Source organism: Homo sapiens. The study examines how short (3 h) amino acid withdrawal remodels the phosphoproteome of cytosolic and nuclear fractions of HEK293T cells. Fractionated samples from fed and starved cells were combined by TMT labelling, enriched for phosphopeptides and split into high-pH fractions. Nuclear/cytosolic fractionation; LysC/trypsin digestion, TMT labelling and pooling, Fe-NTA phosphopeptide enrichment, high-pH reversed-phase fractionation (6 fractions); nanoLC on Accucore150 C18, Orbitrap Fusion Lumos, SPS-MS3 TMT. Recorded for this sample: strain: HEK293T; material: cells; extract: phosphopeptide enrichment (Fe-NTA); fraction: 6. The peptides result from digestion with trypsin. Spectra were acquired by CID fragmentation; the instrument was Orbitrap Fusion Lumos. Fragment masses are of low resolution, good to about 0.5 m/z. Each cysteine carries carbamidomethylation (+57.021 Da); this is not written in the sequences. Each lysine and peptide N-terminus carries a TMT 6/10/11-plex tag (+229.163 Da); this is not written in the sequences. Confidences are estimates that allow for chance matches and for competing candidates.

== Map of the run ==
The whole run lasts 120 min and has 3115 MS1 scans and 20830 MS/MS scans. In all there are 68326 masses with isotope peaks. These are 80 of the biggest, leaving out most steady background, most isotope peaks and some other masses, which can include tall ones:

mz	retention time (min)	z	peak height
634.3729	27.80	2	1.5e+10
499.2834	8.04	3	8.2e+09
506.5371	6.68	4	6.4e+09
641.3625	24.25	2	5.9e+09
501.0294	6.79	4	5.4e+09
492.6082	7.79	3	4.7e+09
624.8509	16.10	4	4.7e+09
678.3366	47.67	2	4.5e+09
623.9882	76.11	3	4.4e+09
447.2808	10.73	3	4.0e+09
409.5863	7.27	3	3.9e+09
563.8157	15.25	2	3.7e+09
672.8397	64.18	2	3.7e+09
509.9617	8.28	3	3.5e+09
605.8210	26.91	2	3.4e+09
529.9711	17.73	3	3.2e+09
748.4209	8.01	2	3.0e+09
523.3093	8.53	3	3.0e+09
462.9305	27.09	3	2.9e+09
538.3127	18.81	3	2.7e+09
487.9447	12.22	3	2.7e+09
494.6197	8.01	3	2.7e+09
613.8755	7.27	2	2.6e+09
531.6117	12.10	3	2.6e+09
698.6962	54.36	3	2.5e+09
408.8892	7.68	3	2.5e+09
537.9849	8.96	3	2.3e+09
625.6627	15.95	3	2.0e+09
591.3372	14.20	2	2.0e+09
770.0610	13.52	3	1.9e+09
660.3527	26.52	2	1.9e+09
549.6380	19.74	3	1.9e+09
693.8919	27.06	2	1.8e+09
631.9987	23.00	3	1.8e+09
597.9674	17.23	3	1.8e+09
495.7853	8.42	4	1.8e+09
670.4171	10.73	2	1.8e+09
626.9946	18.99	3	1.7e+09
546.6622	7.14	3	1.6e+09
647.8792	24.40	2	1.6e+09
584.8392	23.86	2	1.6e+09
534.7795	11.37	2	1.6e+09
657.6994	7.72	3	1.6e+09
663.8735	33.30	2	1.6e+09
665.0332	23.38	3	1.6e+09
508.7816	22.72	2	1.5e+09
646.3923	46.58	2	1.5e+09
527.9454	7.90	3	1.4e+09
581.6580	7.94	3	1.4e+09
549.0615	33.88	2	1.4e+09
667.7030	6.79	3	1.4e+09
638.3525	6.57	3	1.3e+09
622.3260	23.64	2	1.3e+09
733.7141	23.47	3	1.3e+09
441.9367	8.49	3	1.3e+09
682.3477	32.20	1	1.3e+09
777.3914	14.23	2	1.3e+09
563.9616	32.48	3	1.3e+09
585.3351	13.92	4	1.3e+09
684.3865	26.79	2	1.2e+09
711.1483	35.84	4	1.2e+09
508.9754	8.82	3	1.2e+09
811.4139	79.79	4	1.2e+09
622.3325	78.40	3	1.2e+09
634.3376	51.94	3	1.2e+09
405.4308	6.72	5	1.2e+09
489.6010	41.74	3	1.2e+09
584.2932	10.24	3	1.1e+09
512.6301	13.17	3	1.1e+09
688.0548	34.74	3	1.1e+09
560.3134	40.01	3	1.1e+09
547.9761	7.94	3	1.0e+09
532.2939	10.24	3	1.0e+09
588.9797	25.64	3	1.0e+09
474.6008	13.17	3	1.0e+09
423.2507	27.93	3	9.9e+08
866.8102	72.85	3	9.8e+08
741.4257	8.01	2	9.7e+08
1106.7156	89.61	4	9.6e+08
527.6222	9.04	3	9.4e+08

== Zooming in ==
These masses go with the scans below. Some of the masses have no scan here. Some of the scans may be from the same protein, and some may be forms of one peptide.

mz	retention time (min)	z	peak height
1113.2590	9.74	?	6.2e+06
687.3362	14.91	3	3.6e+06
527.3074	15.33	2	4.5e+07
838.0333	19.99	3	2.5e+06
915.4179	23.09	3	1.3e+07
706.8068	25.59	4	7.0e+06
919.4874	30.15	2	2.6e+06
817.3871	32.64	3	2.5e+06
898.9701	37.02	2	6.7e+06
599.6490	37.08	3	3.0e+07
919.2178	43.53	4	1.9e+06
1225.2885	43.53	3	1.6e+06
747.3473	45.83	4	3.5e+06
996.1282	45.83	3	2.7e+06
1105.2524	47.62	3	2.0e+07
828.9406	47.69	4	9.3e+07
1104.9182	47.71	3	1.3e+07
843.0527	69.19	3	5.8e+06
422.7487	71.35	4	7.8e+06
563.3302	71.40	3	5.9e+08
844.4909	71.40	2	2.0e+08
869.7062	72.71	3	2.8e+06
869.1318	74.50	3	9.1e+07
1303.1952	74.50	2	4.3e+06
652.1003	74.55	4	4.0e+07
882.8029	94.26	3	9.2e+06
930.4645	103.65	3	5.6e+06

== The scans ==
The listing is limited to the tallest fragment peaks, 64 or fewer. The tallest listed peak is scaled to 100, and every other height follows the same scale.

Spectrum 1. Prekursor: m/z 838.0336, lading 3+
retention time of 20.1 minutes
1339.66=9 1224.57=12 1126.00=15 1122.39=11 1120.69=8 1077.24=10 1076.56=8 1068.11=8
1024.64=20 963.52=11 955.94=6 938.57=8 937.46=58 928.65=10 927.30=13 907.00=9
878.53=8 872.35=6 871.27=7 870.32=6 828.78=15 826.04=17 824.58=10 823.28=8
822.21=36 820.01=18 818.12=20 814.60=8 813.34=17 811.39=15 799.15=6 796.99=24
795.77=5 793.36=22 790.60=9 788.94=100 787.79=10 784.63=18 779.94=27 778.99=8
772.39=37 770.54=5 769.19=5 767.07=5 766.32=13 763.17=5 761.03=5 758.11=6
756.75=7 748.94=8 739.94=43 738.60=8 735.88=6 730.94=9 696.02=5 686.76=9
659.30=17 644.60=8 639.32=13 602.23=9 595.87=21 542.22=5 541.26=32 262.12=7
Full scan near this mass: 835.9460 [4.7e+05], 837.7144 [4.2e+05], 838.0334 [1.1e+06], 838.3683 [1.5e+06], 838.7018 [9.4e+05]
Fragment matches: {"262.12": "y2 +SR", "602.23": "y5 +PQD", "659.30": "y6 +G", "822.21": "y7 +Y", "937.46": "y8 +D", "1224.57": "y11 +SLS", "1339.66": "y12 +D", "639.32": "b4", "793.36": "b6 +PG", "927.30": "b16++", "1126.00": "b20++", "928.65": "y18-H2O++", "541.26": "b4-H3PO4", "595.87": "b11-H3PO4++", "696.02": "b13-H3PO4++", "735.88": "b13-H2O++", "796.99": "b15-H3PO4++", "878.53": "b16-H3PO4++", "907.00": "b17-H3PO4++", "1077.24": "b20-H3PO4++", "1120.69": "b21-H3PO4++", "542.22": "b4-H3PO4 13C", "823.28": "y7 13C", "938.57": "y8 13C"}
Interpretation: GNAS[Phospho]PGAATHDSLSDYGPQDSR (90%); or GNASPGAAT[Phospho]HDSLSDYGPQDSR (5%)
Localization is not certain.

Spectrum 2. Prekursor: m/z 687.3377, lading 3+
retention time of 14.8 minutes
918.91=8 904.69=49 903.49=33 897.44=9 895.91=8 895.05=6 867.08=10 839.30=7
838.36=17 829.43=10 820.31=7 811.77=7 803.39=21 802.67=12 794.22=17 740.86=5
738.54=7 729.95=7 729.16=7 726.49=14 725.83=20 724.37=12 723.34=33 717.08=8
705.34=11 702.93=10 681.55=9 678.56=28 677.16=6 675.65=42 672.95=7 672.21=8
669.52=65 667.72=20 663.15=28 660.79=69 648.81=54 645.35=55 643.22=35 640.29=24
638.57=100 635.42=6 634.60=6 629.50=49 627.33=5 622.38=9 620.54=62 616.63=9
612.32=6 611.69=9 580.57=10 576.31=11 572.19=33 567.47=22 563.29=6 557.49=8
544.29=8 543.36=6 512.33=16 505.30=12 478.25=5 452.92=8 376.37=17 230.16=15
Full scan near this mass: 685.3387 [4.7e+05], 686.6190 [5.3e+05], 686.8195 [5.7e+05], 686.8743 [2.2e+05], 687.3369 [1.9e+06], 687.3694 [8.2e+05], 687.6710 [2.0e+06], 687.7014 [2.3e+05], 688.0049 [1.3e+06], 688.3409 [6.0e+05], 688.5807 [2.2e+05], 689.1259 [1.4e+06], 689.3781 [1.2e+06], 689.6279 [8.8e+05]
Fragment matches: {"376.37": "y1 +K", "505.30": "y2 +E", "576.31": "y3 +A", "723.34": "y4 +F", "838.36": "y5 +D", "677.16": "y9++", "725.83": "y10++ +P", "794.22": "b5", "543.36": "b7++ +QY", "611.69": "b8++ +H", "669.52": "b9++ +D", "705.34": "y4-H2O", "820.31": "y5-H2O", "512.33": "b3-H3PO4", "620.54": "b9-H3PO4++", "729.16": "b11-H3PO4++", "681.55": "precursor-H2O+++", "724.37": "y4 13C", "839.30": "y5 13C"}
Interpretation: GRS[Phospho]PSQYHDFAEK (95%)

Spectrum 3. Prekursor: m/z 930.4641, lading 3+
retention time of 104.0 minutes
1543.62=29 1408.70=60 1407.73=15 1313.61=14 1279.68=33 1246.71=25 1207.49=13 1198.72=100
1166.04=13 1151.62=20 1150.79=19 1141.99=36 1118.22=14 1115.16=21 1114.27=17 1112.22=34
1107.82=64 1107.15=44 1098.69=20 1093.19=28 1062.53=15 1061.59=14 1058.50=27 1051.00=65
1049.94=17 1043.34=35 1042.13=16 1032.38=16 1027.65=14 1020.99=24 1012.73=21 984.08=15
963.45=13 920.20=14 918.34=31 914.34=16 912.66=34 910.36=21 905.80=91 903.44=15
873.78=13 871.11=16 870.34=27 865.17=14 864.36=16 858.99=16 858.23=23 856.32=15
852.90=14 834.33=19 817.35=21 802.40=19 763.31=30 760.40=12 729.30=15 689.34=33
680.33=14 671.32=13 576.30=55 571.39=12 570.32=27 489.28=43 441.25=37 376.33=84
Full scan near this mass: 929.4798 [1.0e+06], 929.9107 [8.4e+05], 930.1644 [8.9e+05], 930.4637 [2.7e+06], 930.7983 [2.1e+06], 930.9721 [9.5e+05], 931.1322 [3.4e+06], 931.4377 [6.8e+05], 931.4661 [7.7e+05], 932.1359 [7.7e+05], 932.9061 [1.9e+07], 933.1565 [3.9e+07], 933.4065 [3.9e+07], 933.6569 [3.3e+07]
Fragment matches: {"376.33": "y1 +K", "489.28": "y2 +L", "576.30": "y3 +S", "689.34": "y4 +L", "802.40": "y5 +I", "1246.71": "y9", "914.34": "y15++", "763.31": "b6", "834.33": "b7 +A", "963.45": "b8 +E", "1543.62": "b14", "1051.00": "b19++", "1107.82": "b20++ +L", "1207.49": "b22++ +SL", "671.32": "y4-H2O", "817.35": "b7-NH3", "1042.13": "b19-H2O++", "1058.50": "b20-H3PO4++", "1141.99": "b21-H2O++", "1198.72": "b22-H2O++"}
Interpretation: SASSNSAEAGGDT[Phospho]VTLDDILSLK (35%); or SASSNSAEAGGDTVT[Phospho]LDDILSLK (20%); or SASS[Phospho]NSAEAGGDTVTLDDILSLK (15%); or SAS[Phospho]SNSAEAGGDTVTLDDILSLK (15%)
Localization is not certain.

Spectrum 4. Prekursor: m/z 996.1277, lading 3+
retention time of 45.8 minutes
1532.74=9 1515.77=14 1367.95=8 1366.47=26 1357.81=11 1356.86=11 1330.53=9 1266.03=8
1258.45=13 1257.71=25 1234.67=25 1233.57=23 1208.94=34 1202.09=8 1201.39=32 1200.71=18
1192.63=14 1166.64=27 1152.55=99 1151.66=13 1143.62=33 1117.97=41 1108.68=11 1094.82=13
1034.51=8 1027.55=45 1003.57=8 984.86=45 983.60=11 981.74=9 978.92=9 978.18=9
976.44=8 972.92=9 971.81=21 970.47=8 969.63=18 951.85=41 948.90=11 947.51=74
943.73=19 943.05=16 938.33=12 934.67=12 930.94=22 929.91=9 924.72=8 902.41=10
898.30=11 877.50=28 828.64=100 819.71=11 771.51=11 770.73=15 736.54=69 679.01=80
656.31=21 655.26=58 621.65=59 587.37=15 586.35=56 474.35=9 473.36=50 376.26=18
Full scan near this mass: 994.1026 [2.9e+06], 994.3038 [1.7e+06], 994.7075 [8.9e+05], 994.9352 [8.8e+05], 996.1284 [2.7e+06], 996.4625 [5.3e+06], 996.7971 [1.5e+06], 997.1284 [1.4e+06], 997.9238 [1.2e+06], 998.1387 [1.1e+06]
Fragment matches: {"376.26": "y1 +K", "473.36": "y2 +P", "586.35": "y3 +L", "902.41": "y6 +SND", "1003.57": "y7 +T", "1233.57": "y9 +TE", "1515.77": "y11 +S[Phospho]D", "930.94": "y14++ +DDD", "1166.64": "y16++ +NK", "655.26": "b3 +YFD", "621.65": "b6++ +NKD", "679.01": "b7++ +D", "736.54": "b8++ +D", "819.71": "b9++ +S[Phospho]", "877.50": "b10++ +D", "1143.62": "b15++", "1201.39": "b16++ +D", "1257.71": "b17++ +L", "1532.74": "y12-H3PO4", "770.73": "b9-H3PO4++", "828.64": "b10-H3PO4++", "943.73": "b12-H3PO4++", "983.60": "b12-H2O++", "1094.82": "b15-H3PO4++", "1208.94": "b17-H3PO4++", "474.35": "y2 13C", "587.37": "y3 13C", "656.31": "b3 13C"}
Interpretation: YFDNKDDDS[Phospho]DTETSNDLPK (98%)

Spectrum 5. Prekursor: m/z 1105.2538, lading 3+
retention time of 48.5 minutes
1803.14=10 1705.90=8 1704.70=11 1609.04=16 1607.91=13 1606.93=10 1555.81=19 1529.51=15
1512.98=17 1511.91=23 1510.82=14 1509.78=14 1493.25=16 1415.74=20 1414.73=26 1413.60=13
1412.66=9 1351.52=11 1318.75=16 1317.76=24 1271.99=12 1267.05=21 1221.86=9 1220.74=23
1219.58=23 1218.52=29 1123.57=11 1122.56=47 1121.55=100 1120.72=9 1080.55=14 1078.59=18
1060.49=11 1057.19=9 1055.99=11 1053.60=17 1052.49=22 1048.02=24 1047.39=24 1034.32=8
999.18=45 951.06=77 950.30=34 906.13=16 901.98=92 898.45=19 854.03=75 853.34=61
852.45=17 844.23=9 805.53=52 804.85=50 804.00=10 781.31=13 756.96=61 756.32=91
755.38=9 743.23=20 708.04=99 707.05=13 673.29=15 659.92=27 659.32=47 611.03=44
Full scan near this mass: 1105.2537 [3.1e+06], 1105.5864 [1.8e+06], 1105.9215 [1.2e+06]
Fragment matches: {"898.45": "y6", "1220.74": "y9 +PPQ", "611.03": "y9++", "1317.76": "y10 +P", "1414.73": "y11 +P", "1511.91": "y12 +P", "1609.04": "y13 +P", "1803.14": "y15 +PP", "999.18": "y17++ +PP", "1048.02": "y18++ +P", "1267.05": "y21++ +RDS[Phospho]", "1493.25": "y25++", "781.31": "b5", "1052.49": "b7 +RD", "1413.60": "b10 +S[Phospho]PP", "1607.91": "b12 +PP", "1704.70": "b13 +P", "1121.55": "b8-H3PO4", "707.05": "b11-H3PO4++", "1509.78": "b12-H3PO4", "755.38": "b12-H3PO4++", "1606.93": "b13-H3PO4", "804.00": "b13-H3PO4++", "852.45": "b14-H3PO4++", "756.32": "b11++ or y12++", "804.85": "y13++ or b12++", "853.34": "b13++ or y14++", "950.30": "b15++ or y16++", "1412.66": "b24++ or b11-H3PO4", "1053.60": "b7 13C", "1122.56": "b8-H3PO4 13C", "1221.86": "y9 13C", "1318.75": "y10 13C", "1415.74": "y11 13C", "1512.98": "y12 13C"}
Interpretation: VISHDRDS[Phospho]PPPPPPPPPPPQPQPSLK at M+1 (95%)

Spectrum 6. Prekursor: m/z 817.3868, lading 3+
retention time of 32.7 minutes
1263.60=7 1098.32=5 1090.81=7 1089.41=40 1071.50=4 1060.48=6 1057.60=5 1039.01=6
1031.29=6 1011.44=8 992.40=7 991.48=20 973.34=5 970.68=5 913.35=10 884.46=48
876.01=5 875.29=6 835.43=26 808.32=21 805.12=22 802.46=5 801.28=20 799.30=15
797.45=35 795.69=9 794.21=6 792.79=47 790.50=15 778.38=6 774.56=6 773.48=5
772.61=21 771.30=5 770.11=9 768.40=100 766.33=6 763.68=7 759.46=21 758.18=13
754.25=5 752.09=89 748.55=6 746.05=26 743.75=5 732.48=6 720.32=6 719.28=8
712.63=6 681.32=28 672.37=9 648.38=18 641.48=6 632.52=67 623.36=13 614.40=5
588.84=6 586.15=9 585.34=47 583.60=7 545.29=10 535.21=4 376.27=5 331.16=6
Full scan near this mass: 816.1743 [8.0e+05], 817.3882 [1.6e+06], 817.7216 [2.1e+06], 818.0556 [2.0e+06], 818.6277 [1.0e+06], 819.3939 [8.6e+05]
Fragment matches: {"585.34": "y5", "766.33": "y6 +T[Phospho]", "1089.41": "y9 +PPE", "545.29": "y9++", "1060.48": "y19++", "331.16": "b1 +T", "913.35": "b7", "1057.60": "b9 +GS", "681.32": "b11++ +HS[Phospho]", "778.38": "b13++ +PP", "1031.29": "b17++", "797.45": "y7-H3PO4", "991.48": "y9-H3PO4", "1071.50": "y9-H2O", "648.38": "y11-H3PO4++", "1011.44": "y19-H3PO4++", "1263.60": "b11-H3PO4", "632.52": "b11-H3PO4++", "672.37": "b11-H2O++", "794.21": "b14-H3PO4++", "884.46": "b15-H3PO4++", "1039.01": "b18-H3PO4++", "586.15": "y5 13C"}
Interpretation: TPPSTTVGSHS[Phospho]PPET[Phospho]PVLTR (90%); or TPPSTTVGS[Phospho]HSPPET[Phospho]PVLTR (5%)
Localization is not certain.

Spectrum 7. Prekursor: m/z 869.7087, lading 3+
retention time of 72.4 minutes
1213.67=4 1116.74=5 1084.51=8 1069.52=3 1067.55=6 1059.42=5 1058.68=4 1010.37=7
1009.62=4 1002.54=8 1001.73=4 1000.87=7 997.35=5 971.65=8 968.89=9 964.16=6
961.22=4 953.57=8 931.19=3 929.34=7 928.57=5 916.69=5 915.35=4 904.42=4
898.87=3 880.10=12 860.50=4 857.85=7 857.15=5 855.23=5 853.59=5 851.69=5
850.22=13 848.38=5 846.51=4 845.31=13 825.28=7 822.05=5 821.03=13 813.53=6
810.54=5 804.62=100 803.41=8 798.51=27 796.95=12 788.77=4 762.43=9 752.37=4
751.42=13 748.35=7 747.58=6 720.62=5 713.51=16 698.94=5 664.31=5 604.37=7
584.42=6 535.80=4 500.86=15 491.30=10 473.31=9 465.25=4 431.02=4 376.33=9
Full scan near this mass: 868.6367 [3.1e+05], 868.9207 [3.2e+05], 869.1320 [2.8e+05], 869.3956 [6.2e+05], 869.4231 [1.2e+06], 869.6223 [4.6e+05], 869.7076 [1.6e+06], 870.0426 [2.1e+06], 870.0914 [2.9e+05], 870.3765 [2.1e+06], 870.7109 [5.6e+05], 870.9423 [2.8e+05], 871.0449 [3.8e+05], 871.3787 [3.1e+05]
Fragment matches: {"491.30": "y2 +DK", "604.37": "y3 +L", "751.42": "y4 +F", "1084.51": "y7 +SMD", "1213.67": "y8 +E", "860.50": "b6", "762.43": "b11++", "1002.54": "b15++", "473.31": "y2-H2O", "898.87": "y13-H3PO4++", "465.25": "b7-H3PO4++", "500.86": "b8-H3PO4++", "584.42": "b9-H3PO4++", "796.95": "b12-H2O++", "880.10": "b14-H3PO4++", "953.57": "b15-H3PO4++", "376.33": "y1 or y4++", "713.51": "b11-H3PO4++ or b5", "752.37": "y4 13C"}
Interpretation: ATSSHFS[Phospho]AS[Phospho]EESMDFLDK (90%)

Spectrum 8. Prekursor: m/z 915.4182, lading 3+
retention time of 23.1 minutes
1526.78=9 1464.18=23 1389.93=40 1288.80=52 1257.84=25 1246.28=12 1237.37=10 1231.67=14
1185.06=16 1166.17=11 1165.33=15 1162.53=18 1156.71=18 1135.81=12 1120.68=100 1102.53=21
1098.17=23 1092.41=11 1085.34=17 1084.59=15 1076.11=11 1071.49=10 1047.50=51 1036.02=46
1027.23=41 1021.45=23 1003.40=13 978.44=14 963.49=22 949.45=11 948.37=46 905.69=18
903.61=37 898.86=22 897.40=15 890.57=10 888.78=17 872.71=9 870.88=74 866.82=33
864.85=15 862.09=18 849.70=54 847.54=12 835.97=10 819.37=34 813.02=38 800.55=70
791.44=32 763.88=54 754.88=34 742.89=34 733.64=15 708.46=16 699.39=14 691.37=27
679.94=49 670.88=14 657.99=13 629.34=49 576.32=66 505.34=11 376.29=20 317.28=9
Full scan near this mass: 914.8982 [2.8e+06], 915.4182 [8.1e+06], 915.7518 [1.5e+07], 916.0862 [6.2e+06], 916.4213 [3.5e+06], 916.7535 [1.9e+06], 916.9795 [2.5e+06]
Fragment matches: {"376.29": "y1 +K", "505.34": "y2 +E", "576.32": "y3 +A", "691.37": "y4 +D", "819.37": "y5 +Q", "948.37": "y6 +E", "1047.50": "y7 +V", "1162.53": "y8 +D", "813.02": "y12++", "905.69": "y14++ +SV", "1021.45": "b8", "629.34": "b10++ +VH", "679.94": "b11++ +T", "708.46": "b12++ +G", "898.86": "b15++ +S[Phospho]DV", "963.49": "b16++ +E", "1027.23": "b17++ +Q", "1085.34": "b18++ +D", "1120.68": "b19++ +A", "1185.06": "b20++ +E", "1231.67": "y9-H3PO4", "1526.78": "y12-H3PO4", "763.88": "y12-H3PO4++", "1003.40": "b8-H2O", "1102.53": "b9-H2O", "670.88": "b11-H2O++", "742.89": "b13-H3PO4++", "800.55": "b14-H3PO4++", "978.44": "b17-H3PO4++", "1036.02": "b18-H3PO4++", "1076.11": "b18-H2O++", "1071.49": "b19-H3PO4++", "849.70": "b14++ or b15-H3PO4++"}
Interpretation: SPMSTNSSVHTGS[Phospho]DVEQDAEK (65%); or SPMSTNSSVHT[Phospho]GSDVEQDAEK (35%)
Localization is not certain.

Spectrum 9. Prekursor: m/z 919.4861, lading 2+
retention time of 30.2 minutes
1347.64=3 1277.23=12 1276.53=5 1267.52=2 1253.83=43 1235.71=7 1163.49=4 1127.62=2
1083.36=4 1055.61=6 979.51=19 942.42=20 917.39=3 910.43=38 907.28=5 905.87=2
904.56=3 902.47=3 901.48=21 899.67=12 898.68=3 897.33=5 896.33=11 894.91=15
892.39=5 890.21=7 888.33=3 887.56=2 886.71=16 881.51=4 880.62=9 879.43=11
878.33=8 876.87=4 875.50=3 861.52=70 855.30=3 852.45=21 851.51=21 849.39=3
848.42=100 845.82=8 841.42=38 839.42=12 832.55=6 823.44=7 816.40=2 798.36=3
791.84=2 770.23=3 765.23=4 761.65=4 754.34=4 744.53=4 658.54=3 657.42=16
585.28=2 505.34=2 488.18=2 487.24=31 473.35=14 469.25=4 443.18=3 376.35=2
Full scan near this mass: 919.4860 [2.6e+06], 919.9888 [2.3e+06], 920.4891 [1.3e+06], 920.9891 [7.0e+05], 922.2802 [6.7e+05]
Fragment matches: {"376.35": "y1 +K", "473.35": "y2 +P", "657.42": "y4 +PS", "744.53": "y5 +S", "841.42": "y6 +P", "942.42": "y7 +T", "1055.61": "y8 +L", "1253.83": "y10 +PT", "585.28": "b3 +STS[Phospho]", "896.33": "b6 +PTL", "823.44": "y6-H2O", "1235.71": "y10-H2O", "487.24": "b3-H3PO4", "765.23": "b5-H2O", "798.36": "b6-H3PO4", "878.33": "b6-H2O", "899.67": "b7-H3PO4", "979.51": "b7-H2O", "1083.36": "b9-H3PO4", "1163.49": "b9-H2O", "1267.52": "b11-H3PO4", "1347.64": "b11-H2O", "910.43": "precursor-H2O++", "488.18": "b3-H3PO4 13C", "658.54": "y4 13C", "897.33": "b6 13C"}
Interpretation: STS[Phospho]PTLTPSPSPK (70%); or S[Phospho]TSPTLTPSPSPK (15%); or ST[Phospho]SPTLTPSPSPK (5%)
Localization is not certain.

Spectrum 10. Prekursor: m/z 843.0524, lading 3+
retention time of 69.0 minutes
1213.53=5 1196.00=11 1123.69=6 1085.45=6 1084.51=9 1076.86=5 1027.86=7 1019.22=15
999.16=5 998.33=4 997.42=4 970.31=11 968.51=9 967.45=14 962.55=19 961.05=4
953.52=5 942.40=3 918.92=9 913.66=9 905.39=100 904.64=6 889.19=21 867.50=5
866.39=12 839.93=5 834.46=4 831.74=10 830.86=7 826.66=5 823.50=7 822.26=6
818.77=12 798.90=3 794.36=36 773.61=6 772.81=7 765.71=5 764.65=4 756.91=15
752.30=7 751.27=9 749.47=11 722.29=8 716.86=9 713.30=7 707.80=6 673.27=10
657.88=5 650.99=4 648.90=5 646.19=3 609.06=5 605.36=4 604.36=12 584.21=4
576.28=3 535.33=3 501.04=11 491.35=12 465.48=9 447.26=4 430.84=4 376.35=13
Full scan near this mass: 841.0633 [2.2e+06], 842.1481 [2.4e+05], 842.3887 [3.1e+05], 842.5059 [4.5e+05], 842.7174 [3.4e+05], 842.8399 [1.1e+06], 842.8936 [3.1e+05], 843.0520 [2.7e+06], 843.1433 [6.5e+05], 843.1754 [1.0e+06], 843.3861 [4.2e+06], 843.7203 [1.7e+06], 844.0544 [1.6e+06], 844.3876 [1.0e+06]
Against scan 7, the neutral mass is about 79.97 Da lighter. Shared peaks include that scan's y2, y3, y7 and y8. Moved by the same mass, divided by the ion's charge: scan 7's b11++ to 722.29, b15++ to 962.55.
Fragment matches: {"491.35": "y2 +DK", "604.36": "y3 +L", "866.39": "y5 +DF", "997.42": "y6 +M", "1084.51": "y7 +S", "1213.53": "y8 +E", "834.46": "y12++", "576.28": "b4", "713.30": "b5 +H", "657.88": "b10++", "722.29": "b11++ +E", "831.74": "b13++ +SM", "889.19": "b14++ +D", "962.55": "b15++ +F", "1019.22": "b16++ +L", "967.45": "y14-H2O++", "465.48": "b7-H3PO4++", "501.04": "b8-H3PO4++", "609.06": "b10-H3PO4++", "673.27": "b11-H3PO4++", "716.86": "b12-H3PO4++", "756.91": "b12-H2O++", "839.93": "b14-H3PO4++", "913.66": "b15-H3PO4++", "376.35": "y1 or y4++", "751.27": "y4 or y11++", "605.36": "y3 13C", "867.50": "y5 13C", "1085.45": "y7 13C"}
Interpretation: ATSSHFS[Phospho]ASEESMDFLDK (75%); or ATSSHFSAS[Phospho]EESMDFLDK (20%)
Localization is not certain.

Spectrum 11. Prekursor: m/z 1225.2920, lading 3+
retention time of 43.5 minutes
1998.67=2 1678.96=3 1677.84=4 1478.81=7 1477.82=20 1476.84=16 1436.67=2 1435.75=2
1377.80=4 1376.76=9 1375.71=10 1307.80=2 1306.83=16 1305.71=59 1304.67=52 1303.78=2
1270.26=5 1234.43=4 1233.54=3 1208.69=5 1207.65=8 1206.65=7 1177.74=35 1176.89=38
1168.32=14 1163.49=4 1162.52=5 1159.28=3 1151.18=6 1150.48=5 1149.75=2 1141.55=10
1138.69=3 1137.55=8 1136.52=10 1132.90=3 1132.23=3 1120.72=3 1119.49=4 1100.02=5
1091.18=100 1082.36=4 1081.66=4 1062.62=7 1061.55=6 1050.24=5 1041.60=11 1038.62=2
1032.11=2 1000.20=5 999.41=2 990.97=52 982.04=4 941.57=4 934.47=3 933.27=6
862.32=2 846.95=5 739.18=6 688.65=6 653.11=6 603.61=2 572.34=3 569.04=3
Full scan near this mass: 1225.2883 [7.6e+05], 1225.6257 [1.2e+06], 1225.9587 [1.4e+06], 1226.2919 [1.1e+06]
Fragment matches: {"572.34": "y3 +PVK", "1136.52": "y9", "1207.65": "y10 +A", "1304.67": "y11 +P", "1375.71": "y12 +A", "1476.84": "y13 +T", "862.32": "b7", "1061.55": "b10 +AGA", "1162.52": "b11 +T", "1233.54": "b12 +A", "1435.75": "b14 +TT", "999.41": "b20++", "1050.24": "b21++ +T", "941.57": "y8-H3PO4", "1038.62": "y9-H3PO4", "1206.65": "y11-H3PO4", "1477.82": "y14-H3PO4", "1677.84": "y16-H3PO4", "1436.67": "y30-H3PO4++", "846.95": "b17-H2O++", "1176.89": "b24-H2O++", "1141.55": "b23-H2O++ or b23-NH3++", "1137.55": "y9 13C", "1163.49": "b11 13C", "1208.69": "y10 13C", "1376.76": "y12 13C", "1478.81": "y14-H3PO4 13C", "1678.96": "y16-H3PO4 13C"}
Interpretation: SSAQTSAAGATATTSTSSTVTVTAPAPAATGS[Phospho]PVK (95%)

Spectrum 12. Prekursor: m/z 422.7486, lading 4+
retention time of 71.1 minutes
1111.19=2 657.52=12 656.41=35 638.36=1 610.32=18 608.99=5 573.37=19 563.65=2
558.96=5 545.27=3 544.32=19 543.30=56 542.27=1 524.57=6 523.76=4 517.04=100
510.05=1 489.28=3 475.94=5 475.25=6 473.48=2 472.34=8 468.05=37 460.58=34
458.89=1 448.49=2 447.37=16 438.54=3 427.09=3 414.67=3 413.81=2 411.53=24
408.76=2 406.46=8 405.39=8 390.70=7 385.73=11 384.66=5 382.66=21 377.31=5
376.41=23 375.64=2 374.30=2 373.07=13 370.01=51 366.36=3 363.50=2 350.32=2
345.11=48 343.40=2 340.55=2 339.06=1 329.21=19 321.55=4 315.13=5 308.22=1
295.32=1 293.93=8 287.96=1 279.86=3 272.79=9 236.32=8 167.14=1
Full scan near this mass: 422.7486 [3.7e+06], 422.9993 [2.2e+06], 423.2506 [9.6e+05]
Fragment matches: {"447.37": "y2 +AK", "272.79": "y3++ +P", "370.01": "y5++ +PP", "460.58": "y6++ +T[Phospho]", "517.04": "y7++ +I", "608.99": "y9++ +AI", "472.34": "b2 +LE", "543.30": "b3 +A", "656.41": "b4 +I", "329.21": "b4++", "385.73": "b5++ +I", "411.53": "y6-H3PO4++", "468.05": "y7-H3PO4++", "376.41": "y1 or b5-H2O++", "448.49": "y2 13C", "473.48": "b2 13C", "657.52": "b4 13C"}
Interpretation: LEAIIT[Phospho]PPPAK (99%)

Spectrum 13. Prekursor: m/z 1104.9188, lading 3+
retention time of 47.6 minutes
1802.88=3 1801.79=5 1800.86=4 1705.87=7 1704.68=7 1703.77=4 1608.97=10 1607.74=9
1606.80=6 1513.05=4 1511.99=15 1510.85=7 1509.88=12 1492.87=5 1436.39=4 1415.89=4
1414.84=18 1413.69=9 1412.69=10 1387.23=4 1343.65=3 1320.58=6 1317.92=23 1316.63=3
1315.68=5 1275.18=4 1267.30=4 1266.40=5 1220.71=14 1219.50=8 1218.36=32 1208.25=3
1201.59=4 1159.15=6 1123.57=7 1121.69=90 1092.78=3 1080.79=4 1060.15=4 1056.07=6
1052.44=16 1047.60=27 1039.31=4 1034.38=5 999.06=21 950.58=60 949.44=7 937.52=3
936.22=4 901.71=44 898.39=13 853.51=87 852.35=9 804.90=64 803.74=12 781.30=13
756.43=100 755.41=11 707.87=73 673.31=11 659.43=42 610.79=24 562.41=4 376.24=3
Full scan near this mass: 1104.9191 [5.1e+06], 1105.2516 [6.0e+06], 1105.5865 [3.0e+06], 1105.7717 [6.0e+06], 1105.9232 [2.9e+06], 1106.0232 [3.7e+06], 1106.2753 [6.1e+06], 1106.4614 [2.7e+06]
Fragment matches: {"376.24": "y1 +K", "673.31": "y4 +PSL", "898.39": "y6 +PQ", "1123.57": "y8 +PQ", "562.41": "y8++", "1220.71": "y9 +P", "1317.92": "y10 +P", "1414.84": "y11 +P", "1511.99": "y12 +P", "1608.97": "y13 +P", "804.90": "y13++", "853.51": "y14++ +P", "950.58": "y16++ +PP", "1436.39": "y24++", "781.30": "b5", "937.52": "b6 +R", "1052.44": "b7 +D", "1607.74": "b12", "1704.68": "b13 +P", "1801.79": "b14 +P", "901.71": "b14++", "1275.18": "y22-H3PO4++", "1343.65": "y23-H3PO4++", "1387.23": "y24-H3PO4++", "1121.69": "b8-H3PO4", "1201.59": "b8-H2O", "1509.88": "b12-H3PO4", "755.41": "b12-H3PO4++", "1606.80": "b13-H3PO4", "803.74": "b13-H3PO4++", "1703.77": "b14-H3PO4", "852.35": "b14-H3PO4++", "1800.86": "b15-H3PO4", "949.44": "b16-H3PO4++", "1159.15": "b20-H3PO4++", "1412.69": "b24++ or b11-H3PO4", "1415.89": "y11 13C", "1513.05": "y12 13C"}
Interpretation: VISHDRDS[Phospho]PPPPPPPPPPPQPQPSLK (99%)

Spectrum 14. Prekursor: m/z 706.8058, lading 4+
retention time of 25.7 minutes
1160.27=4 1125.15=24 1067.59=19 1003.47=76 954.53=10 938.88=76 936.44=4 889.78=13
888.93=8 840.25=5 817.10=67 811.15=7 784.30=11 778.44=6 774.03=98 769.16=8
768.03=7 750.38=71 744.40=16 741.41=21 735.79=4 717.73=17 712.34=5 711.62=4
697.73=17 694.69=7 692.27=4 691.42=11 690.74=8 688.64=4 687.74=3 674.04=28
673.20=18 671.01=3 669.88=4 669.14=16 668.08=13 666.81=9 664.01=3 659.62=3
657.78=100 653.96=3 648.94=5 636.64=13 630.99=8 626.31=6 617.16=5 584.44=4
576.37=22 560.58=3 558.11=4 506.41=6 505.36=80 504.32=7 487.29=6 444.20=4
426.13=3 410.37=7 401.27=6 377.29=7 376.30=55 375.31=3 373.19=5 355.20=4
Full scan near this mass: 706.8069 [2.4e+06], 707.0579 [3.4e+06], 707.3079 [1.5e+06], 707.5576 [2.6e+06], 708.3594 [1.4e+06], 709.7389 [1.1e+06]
Fragment matches: {"376.30": "y1 +K", "505.36": "y2 +E", "576.37": "y3 +A", "691.42": "y4 +D", "744.40": "y11++", "712.34": "b4", "669.14": "b10++", "938.88": "b15++", "1067.59": "b17++ +EQ", "1125.15": "b18++ +D", "487.29": "y2-H2O", "840.25": "b14-H3PO4++", "954.53": "b16-H3PO4++", "889.78": "b14++ or b15-H3PO4++", "1003.47": "b16++ or b8-H3PO4", "377.29": "y1 13C", "506.41": "y2 13C", "692.27": "y4 13C"}
Interpretation: S[Phospho]PMSTNSSVHTGS[Phospho]DVEQDAEK (35%); or SPMS[Phospho]TNSSVHTGS[Phospho]DVEQDAEK (15%); or S[Phospho]PMSTNSSVHT[Phospho]GSDVEQDAEK (5%); or SPMSTNSS[Phospho]VHTGS[Phospho]DVEQDAEK (5%)
Localization is not certain.

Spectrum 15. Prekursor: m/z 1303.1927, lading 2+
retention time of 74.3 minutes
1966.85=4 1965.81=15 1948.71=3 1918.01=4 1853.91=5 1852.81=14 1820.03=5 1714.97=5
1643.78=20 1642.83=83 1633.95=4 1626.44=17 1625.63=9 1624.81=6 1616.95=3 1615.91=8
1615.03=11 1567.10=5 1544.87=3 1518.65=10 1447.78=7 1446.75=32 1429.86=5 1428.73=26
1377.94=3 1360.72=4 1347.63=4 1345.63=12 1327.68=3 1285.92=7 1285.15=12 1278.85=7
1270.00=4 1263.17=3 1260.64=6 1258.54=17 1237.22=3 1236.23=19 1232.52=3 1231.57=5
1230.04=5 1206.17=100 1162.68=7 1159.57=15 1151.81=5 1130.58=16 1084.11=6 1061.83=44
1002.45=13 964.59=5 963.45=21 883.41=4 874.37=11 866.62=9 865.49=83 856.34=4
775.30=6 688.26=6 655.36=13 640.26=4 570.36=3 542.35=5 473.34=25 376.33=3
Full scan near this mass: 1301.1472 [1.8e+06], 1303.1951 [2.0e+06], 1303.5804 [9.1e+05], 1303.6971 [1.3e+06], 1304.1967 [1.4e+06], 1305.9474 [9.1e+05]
Fragment matches: {"376.33": "y1 +K", "473.34": "y2 +P", "640.26": "y3 +S[Phospho]", "963.45": "y6 +PLI", "1159.57": "y8 +PV", "1260.64": "y9 +T", "1347.63": "y10 +S", "1918.01": "y15", "688.26": "b4", "775.30": "b5 +S", "874.37": "b6 +V", "1002.45": "b7 +Q", "1130.58": "b8 +Q", "1258.54": "b9 +Q", "1345.63": "b10 +S", "1446.75": "b11 +T", "1642.83": "b13 +PV", "1852.81": "b15 +PL", "1965.81": "b16 +I", "542.35": "y3-H3PO4", "655.36": "y4-H3PO4", "865.49": "y6-H3PO4", "1061.83": "y8-H3PO4", "1162.68": "y9-H3PO4", "1377.94": "y11-H3PO4", "1633.95": "y13-H3PO4", "1820.03": "y15-H3PO4", "856.34": "b6-H2O", "1327.68": "b10-H2O", "1428.73": "b11-H2O", "1624.81": "b13-H2O", "1625.63": "b13-NH3", "866.62": "y6-H3PO4 13C", "1429.86": "b11-H2O 13C", "1447.78": "b11 13C", "1643.78": "b13 13C", "1853.91": "b15 13C", "1966.85": "b16 13C"}
Interpretation: ELSESVQQQSTPVPLIS[Phospho]PK (99%)

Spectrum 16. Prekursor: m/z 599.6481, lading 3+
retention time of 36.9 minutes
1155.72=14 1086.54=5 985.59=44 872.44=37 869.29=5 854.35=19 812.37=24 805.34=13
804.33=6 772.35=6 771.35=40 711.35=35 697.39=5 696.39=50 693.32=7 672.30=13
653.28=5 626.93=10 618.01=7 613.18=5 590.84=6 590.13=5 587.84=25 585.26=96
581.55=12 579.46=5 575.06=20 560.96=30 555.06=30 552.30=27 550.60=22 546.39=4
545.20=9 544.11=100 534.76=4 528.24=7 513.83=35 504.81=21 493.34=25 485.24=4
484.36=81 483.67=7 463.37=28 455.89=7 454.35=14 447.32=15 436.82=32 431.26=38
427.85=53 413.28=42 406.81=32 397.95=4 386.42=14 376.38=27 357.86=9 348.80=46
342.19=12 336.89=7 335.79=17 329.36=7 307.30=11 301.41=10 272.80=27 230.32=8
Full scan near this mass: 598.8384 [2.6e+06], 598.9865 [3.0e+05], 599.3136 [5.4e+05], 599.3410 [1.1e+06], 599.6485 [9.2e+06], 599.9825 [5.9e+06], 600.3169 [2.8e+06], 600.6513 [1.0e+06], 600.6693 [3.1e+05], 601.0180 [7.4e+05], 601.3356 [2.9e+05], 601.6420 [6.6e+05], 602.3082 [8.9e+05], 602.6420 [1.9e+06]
Fragment matches: {"376.38": "y1 +K", "447.32": "y2 +A", "272.80": "y3++ +P", "711.35": "y4 +S[Phospho]", "812.37": "y5 +T", "406.81": "y5++", "463.37": "y6++ +L", "513.83": "y7++ +T", "672.30": "b4", "771.35": "b5 +V", "386.42": "b5++", "872.44": "b6 +T", "436.82": "b6++", "985.59": "b7 +L", "493.34": "b7++", "1086.54": "b8 +T", "544.11": "b8++", "693.32": "y4-H2O", "307.30": "y4-H3PO4++", "357.86": "y5-H3PO4++", "454.35": "y6-H2O++", "504.81": "y7-H2O++", "427.85": "b6-H2O++", "484.36": "b7-H2O++", "534.76": "b8-H2O++", "626.93": "b10-H3PO4++", "772.35": "b5 13C"}
Interpretation: NCPAVTLTS[Phospho]PAK (98%)

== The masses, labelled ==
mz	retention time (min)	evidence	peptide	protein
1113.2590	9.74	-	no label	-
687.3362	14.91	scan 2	GRS[Phospho]PSQYHDFAEK	TCF20
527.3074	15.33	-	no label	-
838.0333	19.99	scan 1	GNAS[Phospho]PGAATHDSLSDYGPQDSR (site uncertain)	TCF20
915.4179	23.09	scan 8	SPMSTNSSVHTGS[Phospho]DVEQDAEK (site uncertain)	ZMYND8
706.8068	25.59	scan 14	S[Phospho]PMSTNSSVHTGS[Phospho]DVEQDAEK (only a guess)	ZMYND8, if the peptide is right
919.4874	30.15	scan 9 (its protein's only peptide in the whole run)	STS[Phospho]PTLTPSPSPK (site uncertain)	ANKS6 (rests on one peptide)
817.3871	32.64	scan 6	TPPSTTVGSHS[Phospho]PPET[Phospho]PVLTR (site uncertain)	ZMYND8
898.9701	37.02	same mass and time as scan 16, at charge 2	NCPAVTLTS[Phospho]PAK	TCF20
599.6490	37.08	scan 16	NCPAVTLTS[Phospho]PAK	TCF20
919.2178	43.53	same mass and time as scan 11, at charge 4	SSAQTSAAGATATTSTSSTVTVTAPAPAATGS[Phospho]PVK	ZMYND8
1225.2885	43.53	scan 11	SSAQTSAAGATATTSTSSTVTVTAPAPAATGS[Phospho]PVK	ZMYND8
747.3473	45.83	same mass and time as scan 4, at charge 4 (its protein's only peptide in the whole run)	YFDNKDDDS[Phospho]DTETSNDLPK	ZNF639 (rests on one peptide)
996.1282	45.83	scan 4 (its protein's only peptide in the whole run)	YFDNKDDDS[Phospho]DTETSNDLPK	ZNF639 (rests on one peptide)
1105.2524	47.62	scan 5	VISHDRDS[Phospho]PPPPPPPPPPPQPQPSLK at M+1	VIRMA
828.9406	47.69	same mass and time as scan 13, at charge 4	VISHDRDS[Phospho]PPPPPPPPPPPQPQPSLK	VIRMA
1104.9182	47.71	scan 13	VISHDRDS[Phospho]PPPPPPPPPPPQPQPSLK	VIRMA
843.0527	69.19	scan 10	ATSSHFS[Phospho]ASEESMDFLDK (site uncertain)	ZMYND8
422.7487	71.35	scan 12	LEAIIT[Phospho]PPPAK	MACROH2A1
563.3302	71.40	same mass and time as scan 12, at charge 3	LEAIIT[Phospho]PPPAK	MACROH2A1
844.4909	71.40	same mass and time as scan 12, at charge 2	LEAIIT[Phospho]PPPAK	MACROH2A1
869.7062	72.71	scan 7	ATSSHFS[Phospho]AS[Phospho]EESMDFLDK	ZMYND8
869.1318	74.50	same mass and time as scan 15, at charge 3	ELSESVQQQSTPVPLIS[Phospho]PK	ZMYND8
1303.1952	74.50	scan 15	ELSESVQQQSTPVPLIS[Phospho]PK	ZMYND8
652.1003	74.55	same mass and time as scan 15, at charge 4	ELSESVQQQSTPVPLIS[Phospho]PK	ZMYND8
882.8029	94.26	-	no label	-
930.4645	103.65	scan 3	SASSNSAEAGGDT[Phospho]VTLDDILSLK (site uncertain)	TCF20

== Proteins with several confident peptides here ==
- Scans 1, 2, 3 and 16: 4 peptides of Transcription factor 20 (TCF20, Q9UGU0). These scans cover residues 963-984, 1003-1015, 1327-1338 and 1367-1389 of its 1960 residues.
- Scans 6, 7, 8, 10, 11 and 15: 5 peptides of MYND-type zinc finger-containing chromatin reader ZMYND8 (ZMYND8, Q9ULU4). These scans cover residues 432-452, 454-471, 531-549 and 746-800 of its 1186 residues. Scan 14 may belong here too.